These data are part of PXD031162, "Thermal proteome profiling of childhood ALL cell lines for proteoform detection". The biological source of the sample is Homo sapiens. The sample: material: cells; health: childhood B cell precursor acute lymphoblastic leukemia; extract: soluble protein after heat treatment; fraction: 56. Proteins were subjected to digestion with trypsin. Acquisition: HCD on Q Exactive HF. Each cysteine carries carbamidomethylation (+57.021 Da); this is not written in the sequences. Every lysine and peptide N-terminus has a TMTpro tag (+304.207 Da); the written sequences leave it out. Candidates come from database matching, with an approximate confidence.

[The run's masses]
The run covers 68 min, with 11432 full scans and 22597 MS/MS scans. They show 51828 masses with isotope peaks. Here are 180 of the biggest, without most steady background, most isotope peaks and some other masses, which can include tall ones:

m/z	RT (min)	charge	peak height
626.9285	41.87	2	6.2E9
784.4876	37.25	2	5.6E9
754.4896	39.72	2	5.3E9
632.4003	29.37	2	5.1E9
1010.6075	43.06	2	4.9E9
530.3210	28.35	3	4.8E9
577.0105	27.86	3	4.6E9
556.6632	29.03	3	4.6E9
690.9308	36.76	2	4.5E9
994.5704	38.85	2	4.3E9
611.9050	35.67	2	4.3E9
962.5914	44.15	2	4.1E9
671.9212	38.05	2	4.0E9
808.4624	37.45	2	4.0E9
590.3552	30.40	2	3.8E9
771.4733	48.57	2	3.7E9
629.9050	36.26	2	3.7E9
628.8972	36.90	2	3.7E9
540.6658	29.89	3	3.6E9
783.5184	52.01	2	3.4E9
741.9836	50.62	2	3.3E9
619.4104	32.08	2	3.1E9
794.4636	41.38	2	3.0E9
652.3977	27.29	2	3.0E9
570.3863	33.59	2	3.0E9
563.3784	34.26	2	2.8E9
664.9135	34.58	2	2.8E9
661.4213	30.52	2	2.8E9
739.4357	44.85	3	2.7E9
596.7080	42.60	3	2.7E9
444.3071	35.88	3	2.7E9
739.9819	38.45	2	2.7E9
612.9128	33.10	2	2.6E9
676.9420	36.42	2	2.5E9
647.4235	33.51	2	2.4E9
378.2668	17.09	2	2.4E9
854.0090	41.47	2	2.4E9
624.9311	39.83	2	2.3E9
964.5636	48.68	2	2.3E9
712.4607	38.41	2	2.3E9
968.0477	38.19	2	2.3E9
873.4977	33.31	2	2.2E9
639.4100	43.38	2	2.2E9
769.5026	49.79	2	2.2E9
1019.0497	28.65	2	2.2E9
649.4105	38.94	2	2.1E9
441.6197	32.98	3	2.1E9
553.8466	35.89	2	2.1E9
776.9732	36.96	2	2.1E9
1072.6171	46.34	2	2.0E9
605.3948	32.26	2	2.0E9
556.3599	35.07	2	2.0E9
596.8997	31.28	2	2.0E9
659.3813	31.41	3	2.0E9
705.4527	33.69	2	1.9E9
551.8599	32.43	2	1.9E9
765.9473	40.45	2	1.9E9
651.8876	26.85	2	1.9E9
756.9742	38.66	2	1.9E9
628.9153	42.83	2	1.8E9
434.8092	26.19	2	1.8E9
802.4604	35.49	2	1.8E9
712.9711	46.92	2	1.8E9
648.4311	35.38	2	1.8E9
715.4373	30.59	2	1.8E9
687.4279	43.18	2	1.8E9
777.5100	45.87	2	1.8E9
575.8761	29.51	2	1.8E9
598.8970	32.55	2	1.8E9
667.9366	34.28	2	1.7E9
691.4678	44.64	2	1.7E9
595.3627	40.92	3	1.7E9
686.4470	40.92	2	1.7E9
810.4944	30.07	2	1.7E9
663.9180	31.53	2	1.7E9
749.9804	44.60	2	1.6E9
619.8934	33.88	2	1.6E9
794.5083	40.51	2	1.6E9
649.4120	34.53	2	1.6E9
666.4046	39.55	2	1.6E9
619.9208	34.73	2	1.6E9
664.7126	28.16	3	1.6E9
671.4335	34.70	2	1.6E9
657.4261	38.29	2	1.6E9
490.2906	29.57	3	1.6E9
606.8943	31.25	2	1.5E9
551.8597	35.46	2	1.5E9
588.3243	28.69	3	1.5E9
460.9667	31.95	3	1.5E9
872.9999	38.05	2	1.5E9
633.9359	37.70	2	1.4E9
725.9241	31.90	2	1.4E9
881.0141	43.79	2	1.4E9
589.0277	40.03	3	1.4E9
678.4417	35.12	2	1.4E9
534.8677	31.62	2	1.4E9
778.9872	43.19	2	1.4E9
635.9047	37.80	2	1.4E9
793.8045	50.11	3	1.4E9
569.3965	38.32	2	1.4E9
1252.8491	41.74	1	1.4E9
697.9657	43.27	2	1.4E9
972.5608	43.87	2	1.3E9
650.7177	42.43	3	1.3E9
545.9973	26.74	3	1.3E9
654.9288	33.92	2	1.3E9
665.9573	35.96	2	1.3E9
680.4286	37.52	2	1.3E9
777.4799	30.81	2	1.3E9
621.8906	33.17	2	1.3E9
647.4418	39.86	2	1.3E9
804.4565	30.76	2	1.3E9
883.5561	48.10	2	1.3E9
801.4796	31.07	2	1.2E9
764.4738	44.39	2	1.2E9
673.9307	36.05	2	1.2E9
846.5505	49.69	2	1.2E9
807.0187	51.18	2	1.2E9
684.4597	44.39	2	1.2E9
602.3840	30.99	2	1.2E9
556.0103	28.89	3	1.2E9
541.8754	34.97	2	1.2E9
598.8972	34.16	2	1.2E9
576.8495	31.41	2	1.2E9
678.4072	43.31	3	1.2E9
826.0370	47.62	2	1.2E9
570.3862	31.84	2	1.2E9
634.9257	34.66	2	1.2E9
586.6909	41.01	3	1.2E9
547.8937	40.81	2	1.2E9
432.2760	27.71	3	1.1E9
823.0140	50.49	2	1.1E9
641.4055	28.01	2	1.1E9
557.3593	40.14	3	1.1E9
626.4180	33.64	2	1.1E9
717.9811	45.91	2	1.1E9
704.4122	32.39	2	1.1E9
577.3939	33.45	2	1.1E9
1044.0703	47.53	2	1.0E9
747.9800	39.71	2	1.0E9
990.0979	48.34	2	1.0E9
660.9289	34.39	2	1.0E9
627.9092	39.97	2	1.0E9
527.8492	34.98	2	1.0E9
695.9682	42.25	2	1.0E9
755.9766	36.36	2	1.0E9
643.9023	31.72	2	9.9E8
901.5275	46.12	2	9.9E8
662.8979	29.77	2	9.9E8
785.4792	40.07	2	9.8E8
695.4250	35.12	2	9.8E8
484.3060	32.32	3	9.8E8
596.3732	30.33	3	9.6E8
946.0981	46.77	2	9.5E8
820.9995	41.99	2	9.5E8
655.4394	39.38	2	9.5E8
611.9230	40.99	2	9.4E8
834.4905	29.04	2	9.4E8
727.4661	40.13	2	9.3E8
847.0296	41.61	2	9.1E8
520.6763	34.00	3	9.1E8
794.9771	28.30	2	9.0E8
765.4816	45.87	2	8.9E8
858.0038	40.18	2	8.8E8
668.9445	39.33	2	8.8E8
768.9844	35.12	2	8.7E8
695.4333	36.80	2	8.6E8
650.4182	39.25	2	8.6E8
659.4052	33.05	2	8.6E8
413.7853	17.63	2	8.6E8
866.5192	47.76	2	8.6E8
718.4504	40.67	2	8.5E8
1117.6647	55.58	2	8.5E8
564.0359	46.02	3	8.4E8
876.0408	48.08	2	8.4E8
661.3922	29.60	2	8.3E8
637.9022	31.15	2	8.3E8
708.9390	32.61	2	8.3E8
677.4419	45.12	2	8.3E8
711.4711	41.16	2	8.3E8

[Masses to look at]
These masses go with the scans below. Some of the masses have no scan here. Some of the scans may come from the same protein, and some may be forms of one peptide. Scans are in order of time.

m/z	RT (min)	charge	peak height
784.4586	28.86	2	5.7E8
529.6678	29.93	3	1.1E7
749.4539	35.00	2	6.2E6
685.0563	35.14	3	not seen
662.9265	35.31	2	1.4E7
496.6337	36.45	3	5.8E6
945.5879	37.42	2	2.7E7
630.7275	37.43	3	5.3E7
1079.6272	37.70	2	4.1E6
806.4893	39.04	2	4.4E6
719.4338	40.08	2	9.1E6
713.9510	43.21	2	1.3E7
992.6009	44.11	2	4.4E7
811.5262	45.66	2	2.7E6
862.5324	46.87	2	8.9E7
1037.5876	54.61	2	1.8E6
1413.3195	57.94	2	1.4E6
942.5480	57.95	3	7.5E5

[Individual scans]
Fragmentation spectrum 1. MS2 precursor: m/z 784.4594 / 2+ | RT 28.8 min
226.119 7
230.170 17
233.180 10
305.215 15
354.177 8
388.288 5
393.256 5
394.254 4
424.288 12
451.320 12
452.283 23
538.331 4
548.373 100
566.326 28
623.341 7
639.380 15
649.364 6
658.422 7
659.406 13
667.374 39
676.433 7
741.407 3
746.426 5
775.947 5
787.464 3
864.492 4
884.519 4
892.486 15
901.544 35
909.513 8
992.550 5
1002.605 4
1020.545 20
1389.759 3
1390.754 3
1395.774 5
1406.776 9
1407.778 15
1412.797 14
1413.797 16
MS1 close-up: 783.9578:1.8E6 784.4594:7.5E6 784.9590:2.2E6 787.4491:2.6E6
Peak labels: {"451.320": "y1 +K", "548.373": "y2 +P", "676.433": "y3 +Q", "901.544": "y5 +PQ", "452.283": "b1 +F", "566.326": "b2 +N", "667.374": "b3 +T", "892.486": "b5 +PQ", "1020.545": "b6 +Q", "658.422": "y3-H2O", "659.406": "y3-NH3", "787.464": "y4-NH3", "884.519": "y5-NH3", "649.364": "b3-H2O", "424.288": "a1", "538.331": "a2", "639.380": "a3", "864.492": "a5", "992.550": "a6", "775.947": "precursor-NH3++", "226.119": "int(PQ)", "354.177": "int(PQQ)", "305.215": "tag ion"}
Peptide matches:
1) FNTPQQPK, 99%

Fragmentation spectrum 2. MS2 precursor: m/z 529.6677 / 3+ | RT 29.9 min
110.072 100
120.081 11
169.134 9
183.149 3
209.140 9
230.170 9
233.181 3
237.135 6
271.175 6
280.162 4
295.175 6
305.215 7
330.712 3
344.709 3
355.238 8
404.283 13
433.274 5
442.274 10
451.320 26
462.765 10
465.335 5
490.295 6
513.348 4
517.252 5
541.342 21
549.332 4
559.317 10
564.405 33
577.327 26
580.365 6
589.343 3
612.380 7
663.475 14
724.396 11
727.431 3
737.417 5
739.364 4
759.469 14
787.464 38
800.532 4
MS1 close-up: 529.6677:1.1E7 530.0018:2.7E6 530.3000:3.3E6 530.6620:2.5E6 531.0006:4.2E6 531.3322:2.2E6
Peak labels: {"451.320": "y1 +K", "564.405": "y2 +L", "663.475": "y3 +V", "800.532": "y4 +H", "433.274": "b1 +Q", "490.295": "b2 +G", "577.327": "b3 +S", "787.464": "b5 +PI", "462.765": "b6++ +H", "559.317": "b3-H2O", "549.332": "a3", "759.469": "a5", "209.140": "int(HV-CO)", "237.135": "int(HV)", "110.072": "imm. H", "305.215": "tag ion"}
Peptide matches:
1) QGSPIHVLK, 99%

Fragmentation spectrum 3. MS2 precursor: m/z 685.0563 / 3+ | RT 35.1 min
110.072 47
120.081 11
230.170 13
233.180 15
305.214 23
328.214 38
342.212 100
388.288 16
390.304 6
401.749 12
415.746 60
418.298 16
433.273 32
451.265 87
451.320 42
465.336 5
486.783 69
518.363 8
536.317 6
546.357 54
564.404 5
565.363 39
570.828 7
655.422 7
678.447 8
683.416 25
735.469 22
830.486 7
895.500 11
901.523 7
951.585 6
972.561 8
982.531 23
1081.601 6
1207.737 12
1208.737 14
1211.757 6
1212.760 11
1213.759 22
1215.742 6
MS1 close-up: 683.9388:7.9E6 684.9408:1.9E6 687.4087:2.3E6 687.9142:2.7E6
Peak labels: {"451.320": "y1 +K", "565.363": "y2 +N", "678.447": "y3 +L", "735.469": "y4 +G", "895.500": "y5 +C", "982.531": "y6 +S", "1081.601": "y7 +V", "433.273": "b1 +Q", "546.357": "b2 +I", "683.416": "b3 +H", "342.212": "b3++", "830.486": "b4 +F", "415.746": "b4++", "901.523": "b5 +A", "451.265": "b5++", "972.561": "b6 +A", "486.783": "b6++", "536.317": "b7++ +V", "570.828": "b8-H2O++", "518.363": "a2", "655.422": "a3", "110.072": "imm. H", "120.081": "imm. F", "305.214": "tag ion"}
Peptide matches:
1) QIHFAAVSCGLNK, 99%

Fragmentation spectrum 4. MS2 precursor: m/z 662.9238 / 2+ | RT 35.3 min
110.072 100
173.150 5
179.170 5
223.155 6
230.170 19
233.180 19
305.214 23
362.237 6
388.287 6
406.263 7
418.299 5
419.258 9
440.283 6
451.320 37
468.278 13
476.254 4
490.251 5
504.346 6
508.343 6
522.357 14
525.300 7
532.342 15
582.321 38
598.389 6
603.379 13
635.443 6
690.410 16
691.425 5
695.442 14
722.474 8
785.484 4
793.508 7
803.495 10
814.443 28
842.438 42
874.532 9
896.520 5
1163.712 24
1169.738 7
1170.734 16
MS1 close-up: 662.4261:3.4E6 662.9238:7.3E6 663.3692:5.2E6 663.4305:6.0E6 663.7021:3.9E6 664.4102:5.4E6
Peak labels: {"451.320": "y1 +K", "522.357": "y2 +A", "635.443": "y3 +L", "722.474": "y4 +S", "793.508": "y5 +A", "362.237": "b1 +G", "419.258": "b2 +G", "532.342": "b3 +L", "603.379": "b4 +A", "690.410": "b5 +S", "803.495": "b6 +L", "874.532": "b7 +A", "785.484": "b6-H2O", "504.346": "a3", "305.214": "tag ion"}
Peptide matches:
1) GGLASLAK, 99%

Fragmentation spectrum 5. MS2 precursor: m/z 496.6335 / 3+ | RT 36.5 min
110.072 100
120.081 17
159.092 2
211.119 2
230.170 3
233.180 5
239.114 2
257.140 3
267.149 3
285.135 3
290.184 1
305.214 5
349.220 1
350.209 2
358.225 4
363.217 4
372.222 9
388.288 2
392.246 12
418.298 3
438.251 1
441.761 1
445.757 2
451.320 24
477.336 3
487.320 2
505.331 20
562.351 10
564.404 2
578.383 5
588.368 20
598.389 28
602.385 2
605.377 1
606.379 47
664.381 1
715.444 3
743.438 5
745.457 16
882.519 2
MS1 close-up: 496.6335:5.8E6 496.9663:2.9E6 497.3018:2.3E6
Peak labels: {"451.320": "y1 +K", "598.389": "y2 +F", "745.457": "y3 +F", "882.519": "y4 +H", "441.761": "y4++", "392.246": "b1 +S", "505.331": "b2 +L", "606.379": "b3 +T", "743.438": "b4 +H", "372.222": "b4++", "445.757": "b5++ +F", "487.320": "b2-H2O", "588.368": "b3-H2O", "363.217": "b4-H2O++", "477.336": "a2", "578.383": "a3", "715.444": "a4", "211.119": "int(TH-CO)", "239.114": "int(TH)", "257.140": "int(HF-CO)", "285.135": "int(HF)", "110.072": "imm. H", "120.081": "imm. F", "305.214": "tag ion"}
Peptide matches:
1) SLTHFFK, 99%

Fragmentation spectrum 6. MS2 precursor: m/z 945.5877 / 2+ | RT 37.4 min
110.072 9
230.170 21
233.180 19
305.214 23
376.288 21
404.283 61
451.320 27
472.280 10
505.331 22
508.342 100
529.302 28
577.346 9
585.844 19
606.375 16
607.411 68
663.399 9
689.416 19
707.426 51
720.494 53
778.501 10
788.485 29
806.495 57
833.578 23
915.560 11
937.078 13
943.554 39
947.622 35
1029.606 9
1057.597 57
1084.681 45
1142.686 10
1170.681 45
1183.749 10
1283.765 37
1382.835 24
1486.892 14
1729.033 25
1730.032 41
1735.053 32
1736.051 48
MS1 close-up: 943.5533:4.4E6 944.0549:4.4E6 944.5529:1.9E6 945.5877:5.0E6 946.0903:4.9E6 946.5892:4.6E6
Peak labels: {"451.320": "y1 +K", "508.342": "y2 +G", "607.411": "y3 +V", "720.494": "y4 +I", "833.578": "y5 +I", "947.622": "y6 +N", "1084.681": "y7 +H", "1183.749": "y8 +V", "1486.892": "y11 +TTT", "404.283": "b1 +V", "505.331": "b2 +T", "606.375": "b3 +T", "707.426": "b4 +T", "806.495": "b5 +V", "943.554": "b6 +H", "472.280": "b6++", "1057.597": "b7 +N", "529.302": "b7++", "1170.681": "b8 +I", "585.844": "b8++", "1283.765": "b9 +I", "1382.835": "b10 +V", "689.416": "b4-H2O", "788.485": "b5-H2O", "376.288": "a1", "778.501": "a5", "915.560": "a6", "1029.606": "a7", "1142.686": "a8", "937.078": "precursor-NH3++", "110.072": "imm. H", "305.214": "tag ion"}
Peptide matches:
1) VTTTVHNIIVGK, 99%

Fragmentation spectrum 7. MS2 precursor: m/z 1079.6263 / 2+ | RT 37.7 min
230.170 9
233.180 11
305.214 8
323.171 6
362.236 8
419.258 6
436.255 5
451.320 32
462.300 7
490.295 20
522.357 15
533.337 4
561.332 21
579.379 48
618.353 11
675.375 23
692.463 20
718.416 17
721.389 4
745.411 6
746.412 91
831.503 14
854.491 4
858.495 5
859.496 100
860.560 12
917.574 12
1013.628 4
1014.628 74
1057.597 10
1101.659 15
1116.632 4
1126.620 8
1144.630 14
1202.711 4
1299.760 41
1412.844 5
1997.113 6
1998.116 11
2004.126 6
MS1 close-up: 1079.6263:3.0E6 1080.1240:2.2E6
Peak labels: {"451.320": "y1 +K", "522.357": "y2 +A", "579.379": "y3 +G", "692.463": "y4 +L", "860.560": "y6 +PA", "917.574": "y7 +G", "1014.628": "y8 +P", "1101.659": "y9 +S", "1202.711": "y10 +T", "1299.760": "y11 +P", "1412.844": "y12 +L", "362.236": "b1 +G", "419.258": "b2 +G", "490.295": "b3 +A", "561.332": "b4 +A", "618.353": "b5 +G", "675.375": "b6 +G", "746.412": "b7 +A", "859.496": "b8 +L", "1057.597": "b10 +PT", "1144.630": "b11 +S", "1126.620": "b11-H2O", "462.300": "a3", "533.337": "a4", "718.416": "a7", "831.503": "a8", "1116.632": "a11", "323.171": "int(PGPA)", "436.255": "int(PGPAL)", "305.214": "tag ion"}
Peptide matches:
1) GGAAGGALPTSPGPALGAK, 99%

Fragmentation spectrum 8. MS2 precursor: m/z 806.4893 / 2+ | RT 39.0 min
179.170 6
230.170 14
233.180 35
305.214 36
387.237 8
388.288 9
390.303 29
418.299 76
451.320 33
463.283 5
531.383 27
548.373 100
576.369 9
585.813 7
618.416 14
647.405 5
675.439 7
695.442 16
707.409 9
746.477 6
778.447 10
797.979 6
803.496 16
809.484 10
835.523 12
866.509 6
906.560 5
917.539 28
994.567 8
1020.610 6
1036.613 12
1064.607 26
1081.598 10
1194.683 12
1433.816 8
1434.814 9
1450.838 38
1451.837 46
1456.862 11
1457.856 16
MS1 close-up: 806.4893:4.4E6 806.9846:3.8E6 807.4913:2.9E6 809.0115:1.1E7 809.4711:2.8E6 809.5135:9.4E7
Peak labels: {"451.320": "y1 +K", "548.373": "y2 +P", "695.442": "y3 +F", "809.484": "y4 +N", "994.567": "y6 +GQ", "1081.598": "y7 +S", "1194.683": "y8 +I", "418.299": "b1 +I", "531.383": "b2 +I", "618.416": "b3 +S", "675.439": "b4 +G", "803.496": "b5 +Q", "917.539": "b6 +N", "1064.607": "b7 +F", "390.303": "a1", "1036.613": "a7", "797.979": "precursor-NH3++", "305.214": "tag ion"}
Peptide matches:
1) IISGQNFPK, 99%

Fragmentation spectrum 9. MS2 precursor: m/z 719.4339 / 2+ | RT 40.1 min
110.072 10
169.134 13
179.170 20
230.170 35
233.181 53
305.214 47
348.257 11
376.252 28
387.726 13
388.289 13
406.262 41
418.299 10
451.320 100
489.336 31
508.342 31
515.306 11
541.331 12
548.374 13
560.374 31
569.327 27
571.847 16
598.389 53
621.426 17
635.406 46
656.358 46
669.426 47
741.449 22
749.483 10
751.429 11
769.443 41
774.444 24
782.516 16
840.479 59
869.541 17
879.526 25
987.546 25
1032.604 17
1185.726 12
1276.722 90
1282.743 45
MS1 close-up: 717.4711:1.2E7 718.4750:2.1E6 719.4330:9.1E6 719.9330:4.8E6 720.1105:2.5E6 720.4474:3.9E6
Peak labels: {"451.320": "y1 +K", "598.389": "y2 +F", "669.426": "y3 +A", "782.516": "y4 +L", "869.541": "y5 +S", "1032.604": "y6 +Y", "406.262": "b1 +T", "569.327": "b2 +Y", "656.358": "b3 +S", "769.443": "b4 +L", "840.479": "b5 +A", "987.546": "b6 +F", "751.429": "b4-H2O", "541.331": "a2", "741.449": "a4", "305.214": "tag ion"}
Peptide matches:
1) TYSLAFK, 99%

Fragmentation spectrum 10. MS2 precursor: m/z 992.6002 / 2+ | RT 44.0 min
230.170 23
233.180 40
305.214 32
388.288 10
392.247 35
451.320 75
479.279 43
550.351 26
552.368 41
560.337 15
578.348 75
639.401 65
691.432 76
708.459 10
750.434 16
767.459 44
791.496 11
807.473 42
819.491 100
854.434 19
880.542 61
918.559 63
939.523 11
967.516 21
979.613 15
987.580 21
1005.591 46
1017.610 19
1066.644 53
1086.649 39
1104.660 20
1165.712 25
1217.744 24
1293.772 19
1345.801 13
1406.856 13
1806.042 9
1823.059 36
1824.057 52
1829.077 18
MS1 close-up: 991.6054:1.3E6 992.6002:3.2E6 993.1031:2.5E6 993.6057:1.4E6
Peak labels: {"451.320": "y1 +K", "552.368": "y2 +T", "639.401": "y3 +S", "767.459": "y4 +Q", "880.542": "y5 +L", "979.613": "y6 +V", "1066.644": "y7 +S", "1165.712": "y8 +V", "1293.772": "y9 +Q", "1406.856": "y10 +L", "392.247": "b1 +S", "479.279": "b2 +S", "578.348": "b3 +V", "691.432": "b4 +L", "819.491": "b5 +Q", "918.559": "b6 +V", "1005.591": "b7 +S", "1104.660": "b8 +V", "1217.744": "b9 +L", "1345.801": "b10 +Q", "750.434": "y4-NH3", "560.337": "b3-H2O", "987.580": "b7-H2O", "1086.649": "b8-H2O", "550.351": "a3", "791.496": "a5", "305.214": "tag ion"}
Peptide matches:
1) SSVLQVSVLQSTK, 99%
Looks chimeric with: SNYQGLPLPCVK (2+), giving y4 807.473, b5 854.434, b6 967.516, y6 1017.610

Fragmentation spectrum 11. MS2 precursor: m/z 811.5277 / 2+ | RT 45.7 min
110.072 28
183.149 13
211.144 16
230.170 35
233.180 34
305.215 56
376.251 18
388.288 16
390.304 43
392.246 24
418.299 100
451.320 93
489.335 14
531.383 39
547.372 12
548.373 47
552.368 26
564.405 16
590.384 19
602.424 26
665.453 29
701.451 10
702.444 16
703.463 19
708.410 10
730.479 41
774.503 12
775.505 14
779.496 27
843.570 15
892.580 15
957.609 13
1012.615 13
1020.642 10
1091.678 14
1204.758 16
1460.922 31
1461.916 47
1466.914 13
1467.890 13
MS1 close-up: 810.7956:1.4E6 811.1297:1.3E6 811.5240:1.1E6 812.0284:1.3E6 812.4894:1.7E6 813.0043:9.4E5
Peak labels: {"451.320": "y1 +K", "564.405": "y2 +L", "665.453": "y3 +T", "779.496": "y4 +N", "892.580": "y5 +I", "1020.642": "y6 +Q", "1091.678": "y7 +A", "1204.758": "y8 +I", "418.299": "b1 +I", "531.383": "b2 +I", "602.424": "b3 +A", "730.479": "b4 +Q", "843.570": "b5 +I", "957.609": "b6 +N", "390.304": "a1", "305.215": "tag ion"}
Peptide matches:
1) IIAQINTLK, 99%

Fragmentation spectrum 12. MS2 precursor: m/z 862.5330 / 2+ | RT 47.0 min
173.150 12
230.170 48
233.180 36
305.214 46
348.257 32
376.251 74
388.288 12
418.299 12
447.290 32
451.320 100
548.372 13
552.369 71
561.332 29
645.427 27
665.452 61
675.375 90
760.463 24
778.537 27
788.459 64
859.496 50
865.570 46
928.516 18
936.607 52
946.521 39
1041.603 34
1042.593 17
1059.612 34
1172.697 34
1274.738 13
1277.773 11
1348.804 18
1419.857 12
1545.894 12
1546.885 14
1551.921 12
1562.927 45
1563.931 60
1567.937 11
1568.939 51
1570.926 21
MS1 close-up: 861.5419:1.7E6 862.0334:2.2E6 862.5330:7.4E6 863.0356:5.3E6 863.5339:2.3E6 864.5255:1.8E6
Peak labels: {"451.320": "y1 +K", "552.369": "y2 +T", "665.452": "y3 +L", "778.537": "y4 +L", "865.570": "y5 +S", "936.607": "y6 +A", "1277.773": "y9 +NNI", "1348.804": "y10 +A", "376.251": "b1 +A", "447.290": "b2 +A", "561.332": "b3 +N", "675.375": "b4 +N", "788.459": "b5 +I", "859.496": "b6 +A", "946.521": "b7 +S", "1059.612": "b8 +L", "1172.697": "b9 +L", "928.516": "b7-H2O", "1041.603": "b8-H2O", "1042.593": "b8-NH3", "348.257": "a1", "760.463": "a5", "305.214": "tag ion"}
Peptide matches:
1) AANNIASLLTK, 99%

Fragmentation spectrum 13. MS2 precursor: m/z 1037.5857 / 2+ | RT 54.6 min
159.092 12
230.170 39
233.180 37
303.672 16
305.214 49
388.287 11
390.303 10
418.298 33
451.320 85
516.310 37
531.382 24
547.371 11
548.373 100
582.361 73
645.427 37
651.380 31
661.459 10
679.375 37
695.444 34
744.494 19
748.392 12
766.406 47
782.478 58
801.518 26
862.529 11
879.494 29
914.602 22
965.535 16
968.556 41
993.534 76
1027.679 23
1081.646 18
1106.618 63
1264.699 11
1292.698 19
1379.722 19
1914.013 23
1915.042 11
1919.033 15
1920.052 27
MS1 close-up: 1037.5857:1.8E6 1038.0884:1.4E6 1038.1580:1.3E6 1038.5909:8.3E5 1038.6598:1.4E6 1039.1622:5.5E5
Peak labels: {"451.320": "y1 +K", "582.361": "y2 +M", "695.444": "y3 +I", "782.478": "y4 +S", "968.556": "y5 +W", "1081.646": "y6 +L", "516.310": "b2 +PN", "679.375": "b3 +Y", "766.406": "b4 +S", "879.494": "b5 +L", "993.534": "b6 +N", "1106.618": "b7 +L", "1292.698": "b8 +W", "1379.722": "b9 +S", "748.392": "b4-H2O", "651.380": "a3", "965.535": "a6", "1264.699": "a8", "159.092": "imm. W", "305.214": "tag ion"}
Peptide matches:
1) PNYSLNLWSIMK, 99%

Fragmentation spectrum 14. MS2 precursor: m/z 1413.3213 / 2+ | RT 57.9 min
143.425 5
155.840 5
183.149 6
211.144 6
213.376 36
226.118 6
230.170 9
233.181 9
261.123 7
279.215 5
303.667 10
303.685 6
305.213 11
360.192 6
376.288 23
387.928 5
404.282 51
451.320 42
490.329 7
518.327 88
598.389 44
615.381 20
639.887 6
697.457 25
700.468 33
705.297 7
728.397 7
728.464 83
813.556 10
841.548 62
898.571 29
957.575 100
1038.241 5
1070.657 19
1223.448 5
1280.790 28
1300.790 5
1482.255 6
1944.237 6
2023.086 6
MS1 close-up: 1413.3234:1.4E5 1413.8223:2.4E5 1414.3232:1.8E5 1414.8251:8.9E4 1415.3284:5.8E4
Peak labels: {"451.320": "y1 +K", "598.389": "y2 +F", "697.457": "y3 +V", "957.575": "y5 +PY", "1070.657": "y6 +L", "1280.790": "y8 +PI", "404.282": "b1 +V", "518.327": "b2 +N", "615.381": "b3 +P", "728.464": "b4 +I", "841.548": "b5 +L", "898.571": "b6 +G", "376.288": "a1", "490.329": "a2", "700.468": "a4", "813.556": "a5", "183.149": "int(PI-CO)", "211.144": "int(PI)", "226.118": "int(PQ)", "261.123": "int(PY)", "360.192": "int(PYV)", "305.213": "tag ion"}
Peptide matches:
1) VNPILGPQM[+15.9949]FQPILPYVFK, 99%

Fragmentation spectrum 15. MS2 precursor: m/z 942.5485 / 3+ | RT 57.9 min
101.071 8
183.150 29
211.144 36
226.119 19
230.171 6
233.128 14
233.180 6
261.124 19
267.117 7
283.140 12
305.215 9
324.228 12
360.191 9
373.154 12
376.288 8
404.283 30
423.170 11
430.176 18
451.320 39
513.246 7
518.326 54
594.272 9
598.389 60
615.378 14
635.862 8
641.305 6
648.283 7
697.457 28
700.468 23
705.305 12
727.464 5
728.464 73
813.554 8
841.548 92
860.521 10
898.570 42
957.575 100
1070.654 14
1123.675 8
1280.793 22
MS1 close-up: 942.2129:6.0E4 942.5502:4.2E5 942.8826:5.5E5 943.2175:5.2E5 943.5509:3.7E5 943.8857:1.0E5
Same neutral mass as scan 14, at another charge and at about the same time. The peaks in common include that scan's b5, b6, y1, y2, y3, y5, y6 and y8.
Peak labels: {"451.320": "y1 +K", "598.389": "y2 +F", "697.457": "y3 +V", "860.521": "y4 +Y", "957.575": "y5 +P", "1070.654": "y6 +L", "1280.793": "y8 +PI", "404.283": "b1 +V", "518.326": "b2 +N", "615.378": "b3 +P", "728.464": "b4 +I", "841.548": "b5 +L", "898.570": "b6 +G", "1123.675": "b8 +PQ", "376.288": "a1", "700.468": "a4", "813.554": "a5", "183.150": "int(PI-CO)", "211.144": "int(PI)", "226.119": "int(PQ)", "233.128": "int(PY-CO)", "261.124": "int(PY)", "283.140": "int(GPQ)", "324.228": "int(PIL)", "360.191": "int(PYV)", "373.154": "int(PQM[+15.9949])", "423.170": "int(QM[+15.9949]F)", "430.176": "int(GPQM[+15.9949])", "648.283": "int(PQM[+15.9949]FQ)", "101.071": "imm. Q", "305.215": "tag ion"}
Peptide matches:
1) VNPILGPQM[+15.9949]FQPILPYVFK, 99%

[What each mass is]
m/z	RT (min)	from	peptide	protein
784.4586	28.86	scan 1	FNTPQQPK	OLA1
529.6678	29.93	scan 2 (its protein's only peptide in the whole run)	QGSPIHVLK	AAMP (rests on one peptide)
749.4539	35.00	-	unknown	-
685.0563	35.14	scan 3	QIHFAAVSCGLNK	PLCL2
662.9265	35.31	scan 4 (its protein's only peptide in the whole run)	GGLASLAK	BRF1 (rests on one peptide)
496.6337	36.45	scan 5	SLTHFFK	PDE12
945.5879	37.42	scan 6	VTTTVHNIIVGK	OSBP
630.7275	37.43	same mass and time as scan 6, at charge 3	VTTTVHNIIVGK	OSBP
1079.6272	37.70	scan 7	GGAAGGALPTSPGPALGAK	PLCL2
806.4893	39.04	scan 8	IISGQNFPK	PLCL2 (or a close relative)
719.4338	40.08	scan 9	TYSLAFK	PIKFYVE
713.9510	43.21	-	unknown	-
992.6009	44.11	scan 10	SSVLQVSVLQSTK	PDE12
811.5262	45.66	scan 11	IIAQINTLK	INPP4A
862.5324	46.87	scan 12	AANNIASLLTK	THUMPD3
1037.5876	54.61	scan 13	PNYSLNLWSIMK	OSBP (or a close relative)
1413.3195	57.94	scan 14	VNPILGPQM[+15.9949]FQPILPYVFK	IPO11
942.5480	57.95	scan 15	VNPILGPQM[+15.9949]FQPILPYVFK	IPO11

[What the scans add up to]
- Scans 3, 7 and 8: 3 peptides of Inactive phospholipase C-like protein 2 (PLCL2, Q9UPR0). These scans cover residues 7-25, 760-768 and 1087-1099 of its 1127 residues. 1 of the peptides could also come from a close relative.
- Scans 5 and 10: 2 peptides of 2',5'-phosphodiesterase 12 (PDE12, Q6L8Q7). These scans cover residues 432-444 and 533-539 of its 609 residues.
- Scans 6 and 13: 2 peptides of Oxysterol-binding protein 1 (OSBP, P22059). These scans cover residues 413-424 and 578-589 of its 807 residues. 1 of the peptides could also come from a close relative.